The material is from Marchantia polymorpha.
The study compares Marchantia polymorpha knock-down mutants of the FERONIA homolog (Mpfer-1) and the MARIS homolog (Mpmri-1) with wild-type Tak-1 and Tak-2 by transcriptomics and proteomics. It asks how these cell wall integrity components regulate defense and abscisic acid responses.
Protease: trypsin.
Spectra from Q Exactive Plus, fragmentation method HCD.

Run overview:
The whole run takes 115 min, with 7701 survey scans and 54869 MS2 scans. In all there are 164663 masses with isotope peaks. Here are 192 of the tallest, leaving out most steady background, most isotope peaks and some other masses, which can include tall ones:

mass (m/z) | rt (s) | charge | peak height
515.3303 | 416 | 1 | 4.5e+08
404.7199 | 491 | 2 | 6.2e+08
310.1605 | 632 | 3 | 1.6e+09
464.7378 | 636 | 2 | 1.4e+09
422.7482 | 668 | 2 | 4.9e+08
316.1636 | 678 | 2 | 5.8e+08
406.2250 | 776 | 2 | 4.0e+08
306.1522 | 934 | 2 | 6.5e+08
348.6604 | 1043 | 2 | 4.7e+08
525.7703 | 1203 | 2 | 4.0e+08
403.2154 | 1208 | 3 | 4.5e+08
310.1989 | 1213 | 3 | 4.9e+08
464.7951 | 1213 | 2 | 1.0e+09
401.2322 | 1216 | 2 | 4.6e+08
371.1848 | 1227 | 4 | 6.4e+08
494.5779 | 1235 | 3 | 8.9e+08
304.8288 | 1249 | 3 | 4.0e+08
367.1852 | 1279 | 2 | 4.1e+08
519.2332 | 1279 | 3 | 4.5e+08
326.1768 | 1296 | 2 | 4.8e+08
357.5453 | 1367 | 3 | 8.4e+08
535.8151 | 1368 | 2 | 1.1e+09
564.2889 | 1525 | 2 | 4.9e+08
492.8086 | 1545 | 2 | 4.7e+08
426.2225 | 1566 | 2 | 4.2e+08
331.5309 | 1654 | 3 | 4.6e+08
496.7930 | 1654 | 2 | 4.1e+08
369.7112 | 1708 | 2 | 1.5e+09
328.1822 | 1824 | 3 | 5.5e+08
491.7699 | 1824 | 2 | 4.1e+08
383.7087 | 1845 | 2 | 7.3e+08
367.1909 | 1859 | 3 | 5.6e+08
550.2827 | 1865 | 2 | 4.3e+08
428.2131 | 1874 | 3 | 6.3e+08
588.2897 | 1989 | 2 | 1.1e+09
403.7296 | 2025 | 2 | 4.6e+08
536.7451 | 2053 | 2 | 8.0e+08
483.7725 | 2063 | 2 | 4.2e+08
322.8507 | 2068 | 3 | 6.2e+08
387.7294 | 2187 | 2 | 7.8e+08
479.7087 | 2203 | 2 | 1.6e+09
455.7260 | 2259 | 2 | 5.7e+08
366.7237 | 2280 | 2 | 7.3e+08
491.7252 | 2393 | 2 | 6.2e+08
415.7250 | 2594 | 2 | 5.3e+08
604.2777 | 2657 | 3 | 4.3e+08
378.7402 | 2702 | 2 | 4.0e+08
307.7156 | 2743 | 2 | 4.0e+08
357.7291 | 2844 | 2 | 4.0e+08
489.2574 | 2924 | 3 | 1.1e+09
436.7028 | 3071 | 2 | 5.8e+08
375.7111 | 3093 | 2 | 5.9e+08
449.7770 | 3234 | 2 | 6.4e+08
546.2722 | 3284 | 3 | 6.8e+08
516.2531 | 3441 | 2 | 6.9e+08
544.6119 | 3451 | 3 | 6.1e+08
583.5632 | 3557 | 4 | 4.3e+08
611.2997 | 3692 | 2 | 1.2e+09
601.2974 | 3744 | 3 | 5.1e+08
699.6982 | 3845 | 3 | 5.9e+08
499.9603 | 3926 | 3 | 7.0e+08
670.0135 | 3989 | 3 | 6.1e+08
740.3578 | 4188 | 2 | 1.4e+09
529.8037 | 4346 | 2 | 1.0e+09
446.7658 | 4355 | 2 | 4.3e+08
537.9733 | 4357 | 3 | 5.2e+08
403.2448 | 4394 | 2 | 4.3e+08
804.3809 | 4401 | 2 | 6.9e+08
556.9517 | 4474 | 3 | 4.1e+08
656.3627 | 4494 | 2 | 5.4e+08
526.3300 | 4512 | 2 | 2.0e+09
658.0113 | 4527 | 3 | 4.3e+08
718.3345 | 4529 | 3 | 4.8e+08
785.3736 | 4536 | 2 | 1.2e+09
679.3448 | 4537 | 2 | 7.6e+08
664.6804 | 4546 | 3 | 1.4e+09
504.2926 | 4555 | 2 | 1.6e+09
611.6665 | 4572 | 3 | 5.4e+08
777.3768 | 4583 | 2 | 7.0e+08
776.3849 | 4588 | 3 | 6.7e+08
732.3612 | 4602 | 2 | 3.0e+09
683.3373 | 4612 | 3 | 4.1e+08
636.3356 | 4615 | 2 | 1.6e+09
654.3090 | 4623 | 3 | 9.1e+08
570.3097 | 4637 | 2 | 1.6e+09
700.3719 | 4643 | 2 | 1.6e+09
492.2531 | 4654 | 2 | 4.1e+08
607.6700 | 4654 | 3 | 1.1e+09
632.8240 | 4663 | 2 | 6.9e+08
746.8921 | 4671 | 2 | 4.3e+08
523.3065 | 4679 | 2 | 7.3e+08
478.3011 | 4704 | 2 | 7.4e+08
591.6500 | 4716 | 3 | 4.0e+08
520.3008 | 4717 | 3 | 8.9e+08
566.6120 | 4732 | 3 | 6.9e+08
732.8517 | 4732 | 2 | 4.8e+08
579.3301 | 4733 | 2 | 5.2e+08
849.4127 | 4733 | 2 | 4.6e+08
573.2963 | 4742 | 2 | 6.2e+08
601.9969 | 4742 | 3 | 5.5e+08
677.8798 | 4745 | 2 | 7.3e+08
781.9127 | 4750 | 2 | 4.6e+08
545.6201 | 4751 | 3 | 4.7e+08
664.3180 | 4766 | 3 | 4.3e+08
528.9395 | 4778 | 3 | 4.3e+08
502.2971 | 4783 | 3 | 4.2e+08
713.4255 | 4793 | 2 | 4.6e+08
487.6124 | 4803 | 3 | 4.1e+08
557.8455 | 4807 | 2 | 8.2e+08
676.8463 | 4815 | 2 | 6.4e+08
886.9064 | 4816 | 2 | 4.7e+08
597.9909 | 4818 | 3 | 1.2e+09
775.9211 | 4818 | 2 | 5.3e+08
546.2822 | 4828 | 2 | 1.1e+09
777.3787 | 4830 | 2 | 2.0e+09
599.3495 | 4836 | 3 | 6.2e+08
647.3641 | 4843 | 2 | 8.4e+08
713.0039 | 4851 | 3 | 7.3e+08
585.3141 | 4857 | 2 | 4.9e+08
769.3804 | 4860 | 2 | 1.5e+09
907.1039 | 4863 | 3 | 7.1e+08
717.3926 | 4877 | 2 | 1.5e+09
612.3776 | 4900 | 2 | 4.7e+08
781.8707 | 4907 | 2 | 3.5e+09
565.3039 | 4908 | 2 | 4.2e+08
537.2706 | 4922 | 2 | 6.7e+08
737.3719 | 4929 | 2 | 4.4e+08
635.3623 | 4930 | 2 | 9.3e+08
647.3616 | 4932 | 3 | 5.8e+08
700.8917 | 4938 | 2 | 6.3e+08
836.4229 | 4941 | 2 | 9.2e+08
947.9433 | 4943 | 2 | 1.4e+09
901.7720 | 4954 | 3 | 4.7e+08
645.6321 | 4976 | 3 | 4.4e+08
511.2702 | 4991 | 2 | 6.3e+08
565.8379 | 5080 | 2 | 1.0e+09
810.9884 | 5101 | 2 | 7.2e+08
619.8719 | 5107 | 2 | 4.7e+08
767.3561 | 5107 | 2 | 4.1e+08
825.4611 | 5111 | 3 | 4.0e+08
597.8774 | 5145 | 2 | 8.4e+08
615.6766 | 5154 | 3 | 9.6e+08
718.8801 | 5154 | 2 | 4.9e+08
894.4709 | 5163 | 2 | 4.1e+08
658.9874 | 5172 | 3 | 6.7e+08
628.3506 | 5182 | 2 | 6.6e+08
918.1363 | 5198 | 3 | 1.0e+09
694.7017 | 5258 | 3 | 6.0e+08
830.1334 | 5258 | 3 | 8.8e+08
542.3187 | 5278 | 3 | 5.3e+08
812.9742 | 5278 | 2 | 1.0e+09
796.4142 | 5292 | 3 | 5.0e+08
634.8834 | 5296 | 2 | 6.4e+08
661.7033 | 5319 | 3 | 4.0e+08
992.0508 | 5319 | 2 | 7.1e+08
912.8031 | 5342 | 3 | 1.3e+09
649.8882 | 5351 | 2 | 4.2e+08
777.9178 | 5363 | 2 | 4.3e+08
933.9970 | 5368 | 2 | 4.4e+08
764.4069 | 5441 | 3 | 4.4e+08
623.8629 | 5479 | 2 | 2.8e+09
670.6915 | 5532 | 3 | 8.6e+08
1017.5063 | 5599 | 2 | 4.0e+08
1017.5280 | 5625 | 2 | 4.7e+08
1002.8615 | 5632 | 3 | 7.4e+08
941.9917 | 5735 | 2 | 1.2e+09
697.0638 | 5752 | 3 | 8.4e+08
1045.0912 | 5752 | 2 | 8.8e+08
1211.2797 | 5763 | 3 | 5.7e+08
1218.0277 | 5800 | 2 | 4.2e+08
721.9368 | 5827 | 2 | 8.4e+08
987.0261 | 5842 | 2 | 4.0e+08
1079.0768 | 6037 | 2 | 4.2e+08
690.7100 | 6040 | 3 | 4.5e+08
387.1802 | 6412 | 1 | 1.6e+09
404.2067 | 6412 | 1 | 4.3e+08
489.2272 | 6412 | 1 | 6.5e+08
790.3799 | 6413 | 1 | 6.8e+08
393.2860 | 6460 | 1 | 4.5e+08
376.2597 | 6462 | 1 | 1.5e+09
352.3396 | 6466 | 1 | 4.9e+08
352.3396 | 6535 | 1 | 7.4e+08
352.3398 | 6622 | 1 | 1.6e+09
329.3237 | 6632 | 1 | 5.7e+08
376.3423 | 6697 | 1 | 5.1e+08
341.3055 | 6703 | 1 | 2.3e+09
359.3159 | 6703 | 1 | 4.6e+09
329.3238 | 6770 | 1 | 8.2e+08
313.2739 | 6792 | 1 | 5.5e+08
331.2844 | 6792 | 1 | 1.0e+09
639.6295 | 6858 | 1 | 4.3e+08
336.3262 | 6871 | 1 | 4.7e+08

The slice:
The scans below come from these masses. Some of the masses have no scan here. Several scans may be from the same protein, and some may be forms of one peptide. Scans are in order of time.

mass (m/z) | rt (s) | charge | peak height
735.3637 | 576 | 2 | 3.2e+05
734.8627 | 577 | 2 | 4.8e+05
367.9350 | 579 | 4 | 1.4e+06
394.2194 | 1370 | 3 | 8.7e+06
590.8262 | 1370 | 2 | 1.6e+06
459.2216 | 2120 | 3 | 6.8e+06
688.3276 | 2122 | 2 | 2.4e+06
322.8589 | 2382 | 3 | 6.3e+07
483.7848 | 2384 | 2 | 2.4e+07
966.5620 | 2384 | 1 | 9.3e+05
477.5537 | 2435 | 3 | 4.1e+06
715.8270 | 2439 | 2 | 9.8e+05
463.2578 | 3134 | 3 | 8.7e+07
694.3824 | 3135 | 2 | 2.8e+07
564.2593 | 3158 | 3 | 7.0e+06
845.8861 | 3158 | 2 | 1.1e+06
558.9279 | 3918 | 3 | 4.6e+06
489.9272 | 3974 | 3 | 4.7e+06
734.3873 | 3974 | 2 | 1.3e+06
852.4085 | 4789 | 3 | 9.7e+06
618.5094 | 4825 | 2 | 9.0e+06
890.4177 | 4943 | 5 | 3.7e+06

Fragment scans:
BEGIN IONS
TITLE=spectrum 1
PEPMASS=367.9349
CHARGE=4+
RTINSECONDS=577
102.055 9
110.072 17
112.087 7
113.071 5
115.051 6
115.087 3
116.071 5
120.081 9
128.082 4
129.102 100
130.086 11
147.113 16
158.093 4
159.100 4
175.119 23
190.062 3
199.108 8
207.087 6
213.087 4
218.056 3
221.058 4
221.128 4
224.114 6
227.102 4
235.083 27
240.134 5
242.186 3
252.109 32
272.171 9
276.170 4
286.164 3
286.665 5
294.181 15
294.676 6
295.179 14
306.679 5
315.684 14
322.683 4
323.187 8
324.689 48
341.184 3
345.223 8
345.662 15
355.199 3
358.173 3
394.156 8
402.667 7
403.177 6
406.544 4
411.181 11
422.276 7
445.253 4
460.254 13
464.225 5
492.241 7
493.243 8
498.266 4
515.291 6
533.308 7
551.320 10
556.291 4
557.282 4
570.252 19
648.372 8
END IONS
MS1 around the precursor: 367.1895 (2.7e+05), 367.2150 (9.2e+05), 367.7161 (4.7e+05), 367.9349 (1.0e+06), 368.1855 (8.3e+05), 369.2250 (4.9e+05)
Peak assignments: y1 +K at 147.113, y2 +F at 294.181, y3 +K at 422.276, y4 +E at 551.320, y5 +P at 648.372, y5(2+) at 324.689, y11(3+) at 406.544, b2 +NH at 252.109, b8(2+) at 411.181, y1-H2O at 129.102, y1-NH3 at 130.086, y2-H2O at 276.170, y4-H2O at 533.308, y5-H2O(2+) at 315.684, b2-NH3 at 235.083, b8-NH3(2+) at 402.667, a2 at 224.114, int(PDK) at 341.184, int(PEK) at 355.199, int(DKGG) at 358.173, int(PDKGGD) at 570.252, immonium E at 102.055, immonium H at 110.072, immonium F at 120.081
Hits:
#1 NHPDKGGDPEKFK [99%]

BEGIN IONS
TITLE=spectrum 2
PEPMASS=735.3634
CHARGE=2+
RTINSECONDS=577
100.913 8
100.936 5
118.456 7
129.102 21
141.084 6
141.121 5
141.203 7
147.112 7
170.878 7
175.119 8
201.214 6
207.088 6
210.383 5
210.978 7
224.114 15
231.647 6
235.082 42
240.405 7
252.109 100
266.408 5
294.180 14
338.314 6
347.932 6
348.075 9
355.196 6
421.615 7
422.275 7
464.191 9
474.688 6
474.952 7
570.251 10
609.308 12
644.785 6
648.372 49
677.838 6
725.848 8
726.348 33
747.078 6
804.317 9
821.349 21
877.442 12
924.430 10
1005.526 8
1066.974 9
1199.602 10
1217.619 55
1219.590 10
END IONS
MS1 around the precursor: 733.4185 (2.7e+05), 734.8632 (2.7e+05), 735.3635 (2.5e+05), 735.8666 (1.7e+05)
Peak assignments: y1 +K at 147.112, y2 +F at 294.180, y3 +K at 422.275, y5 +PE at 648.372, y8 +GGD at 877.442, y9 +K at 1005.526, y11 +PD at 1217.619, y11(2+) at 609.308, y12(2+) +H at 677.838, b2 +NH at 252.109, b4 +PD at 464.191, b8 at 821.349, y1-H2O at 129.102, y11-H2O at 1199.602, b2-NH3 at 235.082, b8-NH3 at 804.317, a2 at 224.114, p-H2O(2+) at 725.848, p-NH3(2+) at 726.348, int(PEK) at 355.196, int(PDKGGD) at 570.251
Hits:
#1 NHPDKGGDPEKFK selected as M+1 [99%]

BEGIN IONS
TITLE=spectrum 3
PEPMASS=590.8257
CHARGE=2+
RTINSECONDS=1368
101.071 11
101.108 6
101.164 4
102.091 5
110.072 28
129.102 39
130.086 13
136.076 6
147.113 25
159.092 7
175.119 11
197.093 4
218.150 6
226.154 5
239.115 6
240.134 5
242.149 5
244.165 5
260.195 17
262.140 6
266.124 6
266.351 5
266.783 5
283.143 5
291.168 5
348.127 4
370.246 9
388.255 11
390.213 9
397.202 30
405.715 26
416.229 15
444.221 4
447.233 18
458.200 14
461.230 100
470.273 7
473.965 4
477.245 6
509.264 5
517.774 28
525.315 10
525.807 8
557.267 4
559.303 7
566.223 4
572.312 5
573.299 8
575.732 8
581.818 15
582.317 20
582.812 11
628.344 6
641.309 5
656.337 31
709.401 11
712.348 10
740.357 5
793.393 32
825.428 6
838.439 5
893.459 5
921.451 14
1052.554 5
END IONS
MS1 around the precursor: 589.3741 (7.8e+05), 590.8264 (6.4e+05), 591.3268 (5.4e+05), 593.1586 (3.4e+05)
Peak assignments: y1 +K at 147.113, y2 +L at 260.195, y3 +Q at 388.255, y4 +H at 525.315, b4 at 458.200, b5 +V at 557.267, b6 +V at 656.337, b7 +H at 793.393, b7(2+) at 397.202, b8 +Q at 921.451, b8(2+) at 461.230, b9(2+) +L at 517.774, y1-H2O at 129.102, y1-NH3 at 130.086, y3-H2O at 370.246, b9-NH3(2+) at 509.264, a6 at 628.344, a8 at 893.459, p-H2O(2+) at 581.818, p-NH3(2+) at 582.317, int(QL) at 242.149, int(HQ) at 266.124, immonium Q at 101.071, immonium K at 101.108, immonium H at 110.072
Hits:
#1 RGEDVVHQLK [99%]

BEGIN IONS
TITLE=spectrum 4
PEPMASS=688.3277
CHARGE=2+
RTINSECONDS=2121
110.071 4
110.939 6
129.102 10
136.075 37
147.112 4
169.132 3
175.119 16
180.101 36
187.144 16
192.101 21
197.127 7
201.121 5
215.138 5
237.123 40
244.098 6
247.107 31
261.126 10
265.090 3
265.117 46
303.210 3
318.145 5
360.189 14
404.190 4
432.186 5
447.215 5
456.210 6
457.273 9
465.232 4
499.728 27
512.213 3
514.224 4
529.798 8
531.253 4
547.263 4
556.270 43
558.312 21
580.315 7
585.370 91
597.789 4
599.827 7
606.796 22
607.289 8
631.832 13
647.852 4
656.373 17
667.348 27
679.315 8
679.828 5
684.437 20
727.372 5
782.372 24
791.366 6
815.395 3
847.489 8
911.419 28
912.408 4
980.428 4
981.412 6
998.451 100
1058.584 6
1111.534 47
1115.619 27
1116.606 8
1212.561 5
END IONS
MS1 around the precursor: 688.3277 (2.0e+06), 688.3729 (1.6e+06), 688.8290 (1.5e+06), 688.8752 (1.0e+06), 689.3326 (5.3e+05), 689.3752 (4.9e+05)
Peak assignments: y1 +R at 175.119, y2 +K at 303.210, y4 +YN at 580.315, y5 +S at 667.348, y6 +D at 782.372, y7 +E at 911.419, y7(2+) at 456.210, y8 +S at 998.451, y8(2+) at 499.728, y9 +I at 1111.534, y9(2+) at 556.270, y10(2+) +T at 606.796, b2 +YT at 265.117, b4 +IS at 465.232, y8-H2O at 980.428, y8-NH3 at 981.412, y9-H2O(2+) at 547.263, y10-H2O(2+) at 597.789, b2-H2O at 247.107, b3-H2O at 360.189, a2 at 237.123, p-H2O(2+) at 679.315, int(TI-CO) at 187.144, int(TI-H2O) at 197.127, int(IS) at 201.121, int(TI) at 215.138, immonium Y at 136.075
Hits:
#1 YTISEDSYNKR [99%]

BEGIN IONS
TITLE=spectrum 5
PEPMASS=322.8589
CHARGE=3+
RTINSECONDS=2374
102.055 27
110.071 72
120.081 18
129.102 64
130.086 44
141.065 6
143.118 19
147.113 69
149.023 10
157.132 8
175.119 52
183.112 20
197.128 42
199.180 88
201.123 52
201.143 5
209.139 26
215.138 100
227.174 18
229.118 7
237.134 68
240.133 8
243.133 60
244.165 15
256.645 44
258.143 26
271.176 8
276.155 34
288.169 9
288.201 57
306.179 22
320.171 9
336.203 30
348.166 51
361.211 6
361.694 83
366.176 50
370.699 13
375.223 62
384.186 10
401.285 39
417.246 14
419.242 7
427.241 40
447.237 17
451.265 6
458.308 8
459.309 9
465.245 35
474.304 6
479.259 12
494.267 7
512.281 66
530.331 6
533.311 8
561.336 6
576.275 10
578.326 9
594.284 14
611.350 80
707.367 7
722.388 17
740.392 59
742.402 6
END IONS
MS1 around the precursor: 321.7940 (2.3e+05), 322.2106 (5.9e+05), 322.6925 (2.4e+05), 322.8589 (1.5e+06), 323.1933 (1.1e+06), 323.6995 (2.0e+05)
Peak assignments: y1 +K at 147.113, y2 +E at 276.155, y3 +V at 375.223, y4 +H at 512.281, y4(2+) at 256.645, y5 +V at 611.350, y5(2+) at 306.179, y6 +E at 740.392, y6(2+) at 370.699, y7(2+) +L at 427.241, b2 +LL at 227.174, y1-H2O at 129.102, y1-NH3 at 130.086, y2-H2O at 258.143, y4-H2O at 494.267, y6-H2O at 722.388, y6-H2O(2+) at 361.694, a2 at 199.180, int(EV-CO) at 201.123, int(VH-CO) at 209.139, int(LE-CO) at 215.138, int(EV) at 229.118, int(VH) at 237.134, int(LE) at 243.133, int(VHV) at 336.203, int(EVH-H2O) at 348.166, int(EVH) at 366.176, int(EVHV) at 465.245, int(LEVH) at 479.259, immonium E at 102.055, immonium H at 110.071
Hits:
#1 LLEVHVEK [99%]

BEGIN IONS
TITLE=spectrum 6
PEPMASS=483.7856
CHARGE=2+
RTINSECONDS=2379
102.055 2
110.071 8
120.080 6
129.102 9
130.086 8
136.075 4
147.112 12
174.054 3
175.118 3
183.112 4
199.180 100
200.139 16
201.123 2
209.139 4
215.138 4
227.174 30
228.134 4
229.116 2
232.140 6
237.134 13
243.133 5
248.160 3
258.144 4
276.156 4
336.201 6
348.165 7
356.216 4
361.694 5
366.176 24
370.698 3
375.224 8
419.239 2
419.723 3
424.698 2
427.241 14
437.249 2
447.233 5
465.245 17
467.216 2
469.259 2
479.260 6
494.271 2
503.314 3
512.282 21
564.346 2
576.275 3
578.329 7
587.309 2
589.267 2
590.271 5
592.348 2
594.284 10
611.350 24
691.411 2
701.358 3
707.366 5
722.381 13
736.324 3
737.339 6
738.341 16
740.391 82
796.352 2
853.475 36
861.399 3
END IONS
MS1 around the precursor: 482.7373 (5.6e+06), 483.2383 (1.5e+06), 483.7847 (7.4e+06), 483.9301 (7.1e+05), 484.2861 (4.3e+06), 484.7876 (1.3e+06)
The same neutral mass as scan 5, in a different charge state and at about the same time. Recurring here: scan 5's y1, y2, y3, y4, y5, y6, y6(2+) and y7(2+).
Peak assignments: y1 +K at 147.112, y2 +E at 276.156, y3 +V at 375.224, y4 +H at 512.282, y5 +V at 611.350, y6 +E at 740.391, y6(2+) at 370.698, y7 +L at 853.475, y7(2+) at 427.241, b2 +LL at 227.174, b3 +E at 356.216, b5 +VH at 592.348, b6 +V at 691.411, y1-H2O at 129.102, y1-NH3 at 130.086, y2-H2O at 258.144, y4-H2O at 494.271, y6-H2O at 722.381, y6-H2O(2+) at 361.694, a2 at 199.180, a5 at 564.346, int(EV-CO) at 201.123, int(VH-CO) at 209.139, int(LE-CO) at 215.138, int(EV) at 229.116, int(VH) at 237.134, int(LE) at 243.133, int(VHV) at 336.201, int(EVH-H2O) at 348.165, int(EVH) at 366.176, int(EVHV) at 465.245, int(LEVH) at 479.260, immonium E at 102.055, immonium H at 110.071
Hits:
#1 LLEVHVEK [99%]

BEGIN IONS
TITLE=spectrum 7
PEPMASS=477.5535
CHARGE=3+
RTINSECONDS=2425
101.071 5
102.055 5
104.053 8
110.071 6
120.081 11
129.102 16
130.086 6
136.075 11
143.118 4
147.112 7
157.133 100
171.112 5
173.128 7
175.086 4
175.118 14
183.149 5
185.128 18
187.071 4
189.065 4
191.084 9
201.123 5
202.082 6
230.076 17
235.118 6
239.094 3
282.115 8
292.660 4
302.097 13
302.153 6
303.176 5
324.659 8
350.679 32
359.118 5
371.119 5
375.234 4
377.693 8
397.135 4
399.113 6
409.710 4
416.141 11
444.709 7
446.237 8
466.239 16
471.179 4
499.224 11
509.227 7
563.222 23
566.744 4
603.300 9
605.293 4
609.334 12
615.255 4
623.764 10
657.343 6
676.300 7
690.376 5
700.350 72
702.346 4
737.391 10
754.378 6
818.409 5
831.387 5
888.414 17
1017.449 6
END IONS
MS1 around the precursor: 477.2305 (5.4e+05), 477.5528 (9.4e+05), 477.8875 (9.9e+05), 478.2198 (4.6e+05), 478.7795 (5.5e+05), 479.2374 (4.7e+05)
Peak assignments: y1 +R at 175.118, y2 +Q at 303.176, y3 +Y at 466.239, y4 +H at 603.300, y4(2+) at 302.153, y5 +P at 700.350, y5(2+) at 350.679, y6 +M at 831.387, y7 +G at 888.414, y7(2+) at 444.709, y8 +E at 1017.449, y8(2+) at 509.227, y9(2+) +D at 566.744, y10(2+) +N at 623.764, b2 +AI at 185.128, y10-NH3(2+) at 615.255, a2 at 157.133, int(EG) at 187.071, int(ND-CO) at 202.082, int(ND) at 230.076, int(PH) at 235.118, int(DEG) at 302.097, int(NDE) at 359.118, int(NDEG) at 416.141, immonium Q at 101.071, immonium E at 102.055, immonium M at 104.053, immonium H at 110.071, immonium Y at 136.075
Hits:
#1 AINDEGMPHYQR [99%]

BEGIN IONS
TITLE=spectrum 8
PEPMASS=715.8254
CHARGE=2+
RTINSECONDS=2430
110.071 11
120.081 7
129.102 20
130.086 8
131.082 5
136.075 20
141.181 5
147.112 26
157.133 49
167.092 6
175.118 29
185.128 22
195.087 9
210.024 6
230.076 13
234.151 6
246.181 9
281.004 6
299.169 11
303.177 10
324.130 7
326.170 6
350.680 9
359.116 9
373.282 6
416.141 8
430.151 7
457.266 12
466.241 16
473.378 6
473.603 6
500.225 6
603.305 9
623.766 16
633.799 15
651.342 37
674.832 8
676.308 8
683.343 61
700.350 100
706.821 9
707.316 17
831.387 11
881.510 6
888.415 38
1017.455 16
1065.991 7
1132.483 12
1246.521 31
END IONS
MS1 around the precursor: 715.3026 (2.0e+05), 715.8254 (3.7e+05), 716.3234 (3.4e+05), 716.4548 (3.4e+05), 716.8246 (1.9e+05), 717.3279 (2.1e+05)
Same neutral mass as scan 7, at another charge and at about the same time. Recurring here: that scan's y2, y3, y4, y5, y6, y7, y8 and y10(2+).
Peak assignments: y1 +R at 175.118, y2 +Q at 303.177, y3 +Y at 466.241, y4 +H at 603.305, y5 +P at 700.350, y6 +M at 831.387, y7 +G at 888.415, y8 +E at 1017.455, y9 +D at 1132.483, y10 +N at 1246.521, y10(2+) at 623.766, b2 +AI at 185.128, b3 +N at 299.169, y8-H2O(2+) at 500.225, a2 at 157.133, p-H2O(2+) at 706.821, p-NH3(2+) at 707.316, int(ND) at 230.076, int(NDEG) at 416.141, immonium H at 110.071, immonium Y at 136.075
Hits:
#1 AINDEGMPHYQR [99%]

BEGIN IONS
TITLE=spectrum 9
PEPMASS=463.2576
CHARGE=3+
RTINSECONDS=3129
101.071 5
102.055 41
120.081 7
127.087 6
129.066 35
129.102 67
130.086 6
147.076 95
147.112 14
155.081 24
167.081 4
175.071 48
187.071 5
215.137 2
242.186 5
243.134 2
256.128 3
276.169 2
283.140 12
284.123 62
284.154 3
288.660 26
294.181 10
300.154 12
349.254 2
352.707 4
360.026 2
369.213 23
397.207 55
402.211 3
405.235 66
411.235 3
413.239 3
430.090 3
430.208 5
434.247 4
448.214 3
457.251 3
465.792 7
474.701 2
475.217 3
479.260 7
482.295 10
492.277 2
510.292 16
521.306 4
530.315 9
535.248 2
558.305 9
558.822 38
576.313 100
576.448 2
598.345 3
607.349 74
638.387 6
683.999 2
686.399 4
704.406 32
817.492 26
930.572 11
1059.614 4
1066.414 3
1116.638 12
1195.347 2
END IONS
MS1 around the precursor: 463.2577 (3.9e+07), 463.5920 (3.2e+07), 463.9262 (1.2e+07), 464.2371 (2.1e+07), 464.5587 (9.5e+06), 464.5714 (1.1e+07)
Peak assignments: y1 +K at 147.112, y2 +F at 294.181, y4 +GQ at 479.260, y5 +P at 576.313, y5(2+) at 288.660, y6 +K at 704.406, y6(2+) at 352.707, y7 +I at 817.492, y8 +I at 930.572, y8(2+) at 465.792, y9 +E at 1059.614, y9(2+) at 530.315, y10 +G at 1116.638, y10(2+) at 558.822, y11(2+) +P at 607.349, y11(3+) at 405.235, y12(3+) +S at 434.247, b2 +SS at 175.071, y1-H2O at 129.102, y1-NH3 at 130.086, y2-H2O at 276.169, y9-H2O(2+) at 521.306, y11-H2O(2+) at 598.345, a2 at 147.076, p-H2O(3+) at 457.251, int(PG-CO) at 127.087, int(PG) at 155.081, int(GE) at 187.071, int(EI-CO) at 215.137, int(IK) at 242.186, int(EI) at 243.134, int(PGQ) at 283.140, int(PGE) at 284.123, int(GEI) at 300.154, int(PGEI) at 397.207, int(KPGQ) at 411.235, int(GEII) at 413.239, int(PGQF) at 430.208, int(PGEII) at 510.292, int(PGEIIK) at 638.387, immonium Q at 101.071, immonium E at 102.055, immonium F at 120.081
Hits:
#1 SSPGEIIKPGQFK [99%]

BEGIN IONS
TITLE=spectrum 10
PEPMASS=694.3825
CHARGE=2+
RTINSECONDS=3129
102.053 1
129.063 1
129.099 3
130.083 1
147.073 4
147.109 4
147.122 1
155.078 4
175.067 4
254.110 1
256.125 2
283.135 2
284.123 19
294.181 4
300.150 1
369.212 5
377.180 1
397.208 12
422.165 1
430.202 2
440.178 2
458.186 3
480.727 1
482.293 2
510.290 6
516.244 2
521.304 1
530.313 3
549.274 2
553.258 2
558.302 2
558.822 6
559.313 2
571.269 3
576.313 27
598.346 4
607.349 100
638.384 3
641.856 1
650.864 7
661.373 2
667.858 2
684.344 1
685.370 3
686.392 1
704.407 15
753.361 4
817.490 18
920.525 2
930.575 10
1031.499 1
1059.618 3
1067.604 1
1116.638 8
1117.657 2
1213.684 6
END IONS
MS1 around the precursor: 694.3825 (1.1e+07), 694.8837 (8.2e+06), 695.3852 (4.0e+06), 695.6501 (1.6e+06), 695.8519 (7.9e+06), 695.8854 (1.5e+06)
The same neutral mass as scan 9, in a different charge state and at about the same time. Shared peaks include scan 9's y6, y7, y8, y9, y9(2+), y10, y10(2+) and y11(2+).
Peak assignments: y2 +FK at 294.181, y5 +PGQ at 576.313, y6 +K at 704.407, y7 +I at 817.490, y8 +I at 930.575, y9 +E at 1059.618, y9(2+) at 530.313, y10 +G at 1116.638, y10(2+) at 558.822, y11 +P at 1213.684, y11(2+) at 607.349, y12(2+) +S at 650.864, b5 at 458.186, b6 +I at 571.269, y9-H2O(2+) at 521.304, y11-H2O(2+) at 598.346, y12-H2O(2+) at 641.856, b3-H2O at 254.110, b5-H2O at 440.178, b6-H2O at 553.258, p-H2O(2+) at 685.370, int(PGE) at 284.123, int(PGEI) at 397.208, int(PGEII) at 510.290, int(PGEIIK) at 638.384
Hits:
#1 SSPGEIIKPGQFK [99%]

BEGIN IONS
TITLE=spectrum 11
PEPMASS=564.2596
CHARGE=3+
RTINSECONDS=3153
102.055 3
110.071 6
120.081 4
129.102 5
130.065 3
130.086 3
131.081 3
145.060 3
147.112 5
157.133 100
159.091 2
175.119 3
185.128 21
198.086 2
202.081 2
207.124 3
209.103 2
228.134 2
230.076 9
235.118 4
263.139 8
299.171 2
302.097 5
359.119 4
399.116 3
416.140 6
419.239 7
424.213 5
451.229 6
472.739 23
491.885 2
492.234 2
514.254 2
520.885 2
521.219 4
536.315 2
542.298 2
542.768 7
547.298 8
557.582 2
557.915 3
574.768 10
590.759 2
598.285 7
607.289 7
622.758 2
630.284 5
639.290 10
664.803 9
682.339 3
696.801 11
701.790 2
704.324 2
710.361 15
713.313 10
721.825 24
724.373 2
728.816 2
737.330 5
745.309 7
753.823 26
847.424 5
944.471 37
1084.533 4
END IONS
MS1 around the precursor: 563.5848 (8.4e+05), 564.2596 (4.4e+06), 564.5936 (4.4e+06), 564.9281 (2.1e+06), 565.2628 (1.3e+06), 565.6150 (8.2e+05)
Relative to scan 7, this peptide measures about 260.12 Da heavier. Shared peaks include scan 7's b2. Moved by the same mass, divided by the ion's charge: that scan's y7(2+) to 574.768 (y9(2+) here), y8(2+) to 639.290 (y10(2+) here), y9(2+) to 696.801 (y11(2+) here), y10(2+) to 753.823 (y12(2+) here).
Peak assignments: y2 +PF at 263.139, y3 +R at 419.239, y4 +Q at 547.298, y5 +Y at 710.361, y6 +H at 847.424, y6(2+) at 424.213, y7 +P at 944.471, y7(2+) at 472.739, y9(2+) +GM(+15.99) at 574.768, y10(2+) +E at 639.290, y11(2+) +D at 696.801, y12(2+) +N at 753.823, b2 +AI at 185.128, b3 +N at 299.171, y9-CH4SO at 1084.533, y9-CH4SO(2+) at 542.768, y10-CH4SO(2+) at 607.289, y10-H2O(2+) at 630.284, y11-CH4SO(2+) at 664.803, y12-CH4SO(2+) at 721.825, y12-NH3(2+) at 745.309, a2 at 157.133, int(ND-CO) at 202.081, int(PH-CO) at 207.124, int(IN) at 228.134, int(ND) at 230.076, int(PH) at 235.118, int(DEG) at 302.097, int(NDE) at 359.119, int(NDEG) at 416.140, int(PHYQR) at 682.339, immonium E at 102.055, immonium H at 110.071, immonium F at 120.081
Hits:
#1 AINDEGM(+15.99)PHYQRPF [99%]

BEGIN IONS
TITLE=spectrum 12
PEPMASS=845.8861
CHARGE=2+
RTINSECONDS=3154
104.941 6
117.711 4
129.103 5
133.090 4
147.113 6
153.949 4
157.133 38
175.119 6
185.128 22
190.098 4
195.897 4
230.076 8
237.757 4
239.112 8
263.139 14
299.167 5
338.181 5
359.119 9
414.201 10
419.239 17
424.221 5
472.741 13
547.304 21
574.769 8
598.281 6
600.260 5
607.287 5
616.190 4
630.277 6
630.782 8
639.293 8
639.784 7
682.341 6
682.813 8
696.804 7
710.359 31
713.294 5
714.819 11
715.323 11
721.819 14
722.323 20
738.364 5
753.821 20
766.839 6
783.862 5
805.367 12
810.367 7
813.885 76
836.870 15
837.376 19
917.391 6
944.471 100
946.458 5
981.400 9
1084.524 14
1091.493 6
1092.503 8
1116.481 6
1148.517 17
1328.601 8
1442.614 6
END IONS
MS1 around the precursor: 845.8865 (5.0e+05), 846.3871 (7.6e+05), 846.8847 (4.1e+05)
The same neutral mass as scan 11, in a different charge state and at about the same time. Recurring here: scan 11's y4, y5, y7, y7(2+), y9(2+), y10(2+), y11(2+) and y12(2+).
Peak assignments: y2 +PF at 263.139, y3 +R at 419.239, y4 +Q at 547.304, y5 +Y at 710.359, y7 +PH at 944.471, y7(2+) at 472.741, y8 +M(+15.99) at 1091.493, y9 +G at 1148.517, y9(2+) at 574.769, y10(2+) +E at 639.293, y11(2+) +D at 696.804, y12(2+) +N at 753.821, y13(2+) +I at 810.367, b2 +AI at 185.128, b3 +N at 299.167, b4 +D at 414.201, b6 +EG at 600.260, b9 +M(+15.99)PH at 981.400, b12(2+) +YQR at 714.819, y9-CH4SO at 1084.524, y10-CH4SO(2+) at 607.287, y10-H2O(2+) at 630.277, y10-NH3(2+) at 630.782, y11-CH4SO at 1328.601, y12-CH4SO(2+) at 721.819, a2 at 157.133, p-CH4SO(2+) at 813.885, p-H2O(2+) at 836.870, p-NH3(2+) at 837.376, int(ND) at 230.076, int(NDE) at 359.119, int(PHYQR) at 682.341, b12(2+) M+1 at 715.323, y12-CH4SO(2+) M+1 at 722.323, y8 M+1 at 1092.503
Hits:
#1 AINDEGM(+15.99)PHYQRPF [99%]

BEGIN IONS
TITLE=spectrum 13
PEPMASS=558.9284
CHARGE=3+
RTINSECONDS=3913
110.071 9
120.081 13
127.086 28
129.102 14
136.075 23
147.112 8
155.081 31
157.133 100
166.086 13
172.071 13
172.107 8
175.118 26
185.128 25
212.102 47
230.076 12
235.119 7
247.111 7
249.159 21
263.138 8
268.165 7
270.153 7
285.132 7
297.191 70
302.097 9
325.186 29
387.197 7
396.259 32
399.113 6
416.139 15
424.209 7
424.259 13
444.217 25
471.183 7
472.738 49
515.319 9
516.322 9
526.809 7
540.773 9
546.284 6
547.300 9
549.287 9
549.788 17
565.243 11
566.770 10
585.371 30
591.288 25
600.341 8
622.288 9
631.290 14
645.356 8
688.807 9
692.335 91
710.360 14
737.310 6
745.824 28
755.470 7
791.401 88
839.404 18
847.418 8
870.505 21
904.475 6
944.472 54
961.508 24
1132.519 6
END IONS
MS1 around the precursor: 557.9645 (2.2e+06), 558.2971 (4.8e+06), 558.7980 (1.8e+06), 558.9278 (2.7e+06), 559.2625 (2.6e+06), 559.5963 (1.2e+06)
Compared with scan 11, this peptide measures about 15.99 Da lighter. The peaks in common include scan 11's b2, y2, y4, y5, y6, y6(2+), y7 and y7(2+). Shifted by that mass, divided by the ion's charge: scan 11's y9(2+) to 566.770, y10(2+) to 631.290, y11(2+) to 688.807, y12(2+) to 745.824.
Peak assignments: y1 +F at 166.086, y2 +P at 263.138, y4 +QR at 547.300, y5 +Y at 710.360, y6 +H at 847.418, y6(2+) at 424.209, y7 +P at 944.472, y7(2+) at 472.738, y9(2+) +GM at 566.770, y10(2+) +E at 631.290, y11(2+) +D at 688.807, y12(2+) +N at 745.824, b2 +AI at 185.128, y10-H2O(2+) at 622.288, y12-NH3(2+) at 737.310, a2 at 157.133, int(DEG) at 302.097, int(NDEG) at 416.139, immonium H at 110.071, immonium F at 120.081, immonium Y at 136.075
Hits:
#1 AINDEGMPHYQRPF [99%]

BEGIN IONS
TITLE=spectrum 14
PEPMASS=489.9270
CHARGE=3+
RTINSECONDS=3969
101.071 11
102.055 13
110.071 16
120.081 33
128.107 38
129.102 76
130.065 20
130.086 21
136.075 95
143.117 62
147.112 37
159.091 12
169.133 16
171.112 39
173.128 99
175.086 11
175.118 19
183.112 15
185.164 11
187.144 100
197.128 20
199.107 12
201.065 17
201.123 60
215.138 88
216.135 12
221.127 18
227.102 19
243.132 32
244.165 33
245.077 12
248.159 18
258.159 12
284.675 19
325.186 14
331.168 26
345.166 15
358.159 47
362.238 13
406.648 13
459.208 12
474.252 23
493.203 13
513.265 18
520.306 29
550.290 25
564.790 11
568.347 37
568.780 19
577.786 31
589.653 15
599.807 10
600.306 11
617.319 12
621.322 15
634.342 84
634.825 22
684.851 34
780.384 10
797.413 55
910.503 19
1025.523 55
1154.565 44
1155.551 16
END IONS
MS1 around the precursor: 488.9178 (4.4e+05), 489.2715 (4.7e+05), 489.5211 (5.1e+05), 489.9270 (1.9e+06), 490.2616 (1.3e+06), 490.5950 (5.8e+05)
Peak assignments: y1 +K at 147.112, y3 +SK at 362.238, y5 +GT at 520.306, y7 +YN at 797.413, y8 +L at 910.503, y9 +D at 1025.523, y9(2+) at 513.265, y10 +E at 1154.565, y10(2+) at 577.786, y12(2+) +TL at 684.851, b2 +VT at 201.123, y1-H2O at 129.102, y1-NH3 at 130.086, y6-NH3 at 617.319, y7-NH3 at 780.384, y10-H2O(2+) at 568.780, b2-H2O at 183.112, a2 at 173.128, int(TL-CO) at 187.144, int(TL-H2O) at 197.128, int(TL) at 215.138, int(SK) at 216.135, int(LE) at 243.132, int(ED) at 245.077, int(LED) at 358.159, int(TLED) at 459.208, immonium E at 102.055, immonium Y at 136.075
Hits:
#1 VTLEDLYNGTSKK [99%]

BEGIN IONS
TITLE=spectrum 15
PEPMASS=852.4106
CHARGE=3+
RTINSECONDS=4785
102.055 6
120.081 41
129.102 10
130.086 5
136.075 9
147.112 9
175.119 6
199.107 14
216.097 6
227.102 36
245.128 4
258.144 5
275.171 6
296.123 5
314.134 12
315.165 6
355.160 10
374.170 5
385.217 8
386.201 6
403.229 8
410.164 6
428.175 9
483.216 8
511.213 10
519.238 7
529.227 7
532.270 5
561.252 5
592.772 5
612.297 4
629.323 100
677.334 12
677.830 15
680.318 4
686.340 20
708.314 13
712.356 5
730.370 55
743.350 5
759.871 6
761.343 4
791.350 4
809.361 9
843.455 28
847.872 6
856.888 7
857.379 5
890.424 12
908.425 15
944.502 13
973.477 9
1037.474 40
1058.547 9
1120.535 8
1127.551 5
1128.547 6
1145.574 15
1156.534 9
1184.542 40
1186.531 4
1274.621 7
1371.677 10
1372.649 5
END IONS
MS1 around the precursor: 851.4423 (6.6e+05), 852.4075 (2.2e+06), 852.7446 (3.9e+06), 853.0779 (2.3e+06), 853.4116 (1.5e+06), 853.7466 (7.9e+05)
Peak assignments: y1 +K at 147.112, y2 +Q at 275.171, y3 +Q at 403.229, y4 +E at 532.270, y5 +P at 629.323, y5(2+) at 315.165, y6 +T at 730.370, y7 +L at 843.455, y8 +T at 944.502, y9 +N at 1058.547, y10 +S at 1145.574, y11 +E at 1274.621, y12 +P at 1371.677, y12(2+) at 686.340, y13(2+) +F at 759.871, b4 at 561.252, b5 +F at 708.314, b6 +T at 809.361, b7 +V at 908.425, b8 +E at 1037.474, b8(2+) at 519.238, b9 +F at 1184.542, b9(2+) at 592.772, b14(2+) at 856.888, y1-H2O at 129.102, y1-NH3 at 130.086, y2-NH3 at 258.144, y3-H2O at 385.217, y3-NH3 at 386.201, y5-NH3 at 612.297, y6-H2O at 712.356, y10-NH3 at 1128.547, y12-H2O(2+) at 677.334, y12-NH3(2+) at 677.830, b6-H2O at 791.350, b7-H2O at 890.424, b8-CH4SO at 973.477, b14-H2O(2+) at 847.872, a5 at 680.318, int(TP) at 199.107, int(NT) at 216.097, int(PE) at 227.102, int(FP) at 245.128, int(PES-H2O) at 296.123, int(PES) at 314.134, int(PEQ) at 355.160, int(EFP) at 374.170, int(PESN) at 428.175, int(PEQQ) at 483.216, int(PESNT) at 529.227, immonium E at 102.055, immonium F at 120.081, immonium Y at 136.075
Hits:
#1 LYM(+15.99)HFTVEFPESNTLTPEQQK [99%]

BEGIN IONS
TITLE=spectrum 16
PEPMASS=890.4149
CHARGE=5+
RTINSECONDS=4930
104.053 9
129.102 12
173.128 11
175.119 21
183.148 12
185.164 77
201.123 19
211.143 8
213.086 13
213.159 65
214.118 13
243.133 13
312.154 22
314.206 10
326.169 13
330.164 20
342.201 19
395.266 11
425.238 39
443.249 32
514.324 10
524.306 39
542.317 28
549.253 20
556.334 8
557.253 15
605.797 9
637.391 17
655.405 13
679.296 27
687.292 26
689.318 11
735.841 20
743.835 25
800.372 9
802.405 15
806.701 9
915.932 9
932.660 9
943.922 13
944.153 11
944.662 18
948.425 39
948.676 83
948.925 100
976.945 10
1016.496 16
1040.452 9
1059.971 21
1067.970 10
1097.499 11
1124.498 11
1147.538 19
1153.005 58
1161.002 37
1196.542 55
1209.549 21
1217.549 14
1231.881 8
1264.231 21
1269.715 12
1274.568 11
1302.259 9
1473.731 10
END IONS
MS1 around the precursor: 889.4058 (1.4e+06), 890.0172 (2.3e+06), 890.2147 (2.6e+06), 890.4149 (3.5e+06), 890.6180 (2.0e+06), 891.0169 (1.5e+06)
Peak assignments: y1 +R at 175.119, y17(2+) at 1059.971, y18(2+) +E at 1124.498, y19(2+) +G at 1153.005, y20(2+) +L at 1209.549, y20(3+) at 806.701, y33(3+) at 1302.259, b2 +VL at 213.159, b3 +E at 342.201, b4 +T at 443.249, b5 +V at 542.317, b6 +L at 655.405, b4-H2O at 425.238, b5-H2O at 524.306, b6-H2O at 637.391, a2 at 185.164, a3 at 314.206, a5 at 514.324, int(ETV-H2O) at 312.154, int(ETV) at 330.164, immonium M at 104.053
Hits:
#1 VLETVLPPRPSSQ(+0.98)M(+15.99)TDMELGEC(+57.02)EETTLHDVNIEDEMKR selected as M+2 [40%]
#2 VLETVLPPRPSSQM(+15.99)TDMELGEC(+57.02)EETTLHDVNIEDEMKR selected as M+3 [25%]
#3 VLETVLPPRPSSQMTDM(+15.99)ELGEC(+57.02)EETTLHDVNIEDEMKR selected as M+3 [20%]
#4 other [15%]

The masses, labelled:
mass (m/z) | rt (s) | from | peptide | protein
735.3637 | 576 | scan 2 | NHPDKGGDPEKFK selected as M+1 | Uncharacterized protein (A0AAF6BDF6)
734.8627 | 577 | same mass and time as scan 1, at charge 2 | NHPDKGGDPEKFK | Uncharacterized protein (A0AAF6BDF6)
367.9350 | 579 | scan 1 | NHPDKGGDPEKFK | Uncharacterized protein (A0AAF6BDF6)
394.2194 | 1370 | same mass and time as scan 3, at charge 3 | RGEDVVHQLK | Uncharacterized protein (A0AAF6BDF6)
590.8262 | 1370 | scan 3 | RGEDVVHQLK | Uncharacterized protein (A0AAF6BDF6)
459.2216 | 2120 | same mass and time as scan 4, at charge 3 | YTISEDSYNKR | CAP-Gly domain-containing protein (A0AAF6BQZ9)
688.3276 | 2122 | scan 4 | YTISEDSYNKR | CAP-Gly domain-containing protein (A0AAF6BQZ9)
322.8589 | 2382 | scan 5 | LLEVHVEK | Uncharacterized protein (A0AAF6BDF6)
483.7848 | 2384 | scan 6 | LLEVHVEK | Uncharacterized protein (A0AAF6BDF6)
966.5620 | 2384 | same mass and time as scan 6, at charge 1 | LLEVHVEK | Uncharacterized protein (A0AAF6BDF6)
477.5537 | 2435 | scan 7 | AINDEGMPHYQR | Uncharacterized protein (A0AAF6BDF6)
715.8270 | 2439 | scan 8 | AINDEGMPHYQR | Uncharacterized protein (A0AAF6BDF6)
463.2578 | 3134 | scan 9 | SSPGEIIKPGQFK | Uncharacterized protein (A0AAF6BDF6)
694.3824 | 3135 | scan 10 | SSPGEIIKPGQFK | Uncharacterized protein (A0AAF6BDF6)
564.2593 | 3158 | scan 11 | AINDEGM(+15.99)PHYQRPF | Uncharacterized protein (A0AAF6BDF6)
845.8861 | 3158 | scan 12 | AINDEGM(+15.99)PHYQRPF | Uncharacterized protein (A0AAF6BDF6)
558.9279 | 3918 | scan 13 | AINDEGMPHYQRPF | Uncharacterized protein (A0AAF6BDF6)
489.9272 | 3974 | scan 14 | VTLEDLYNGTSKK | Uncharacterized protein (A0AAF6BDF6)
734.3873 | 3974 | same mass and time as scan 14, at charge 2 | VTLEDLYNGTSKK | Uncharacterized protein (A0AAF6BDF6)
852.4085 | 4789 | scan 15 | LYM(+15.99)HFTVEFPESNTLTPEQQK | Uncharacterized protein (A0AAF6BDF6)
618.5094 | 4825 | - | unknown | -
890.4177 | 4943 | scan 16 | VLETVLPPRPSSQ(+0.98)M(+15.99)TDMELGEC(+57.02)EETTLHDVNIEDEMKR selected as M+2 (modification uncertain) | Uncharacterized protein (A0AAF6BDF6)

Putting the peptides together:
- Scans 1, 2, 3, 5, 6, 7, 8, 9, 10, 11, 12, 13, 14, 15 and 16: 9 peptides of Uncharacterized protein (Mp_5g00390, A0AAF6BDF6). These scans cover residues 40-52, 119-141, 223-230, 305-331 and 336-394 of its 421 residues.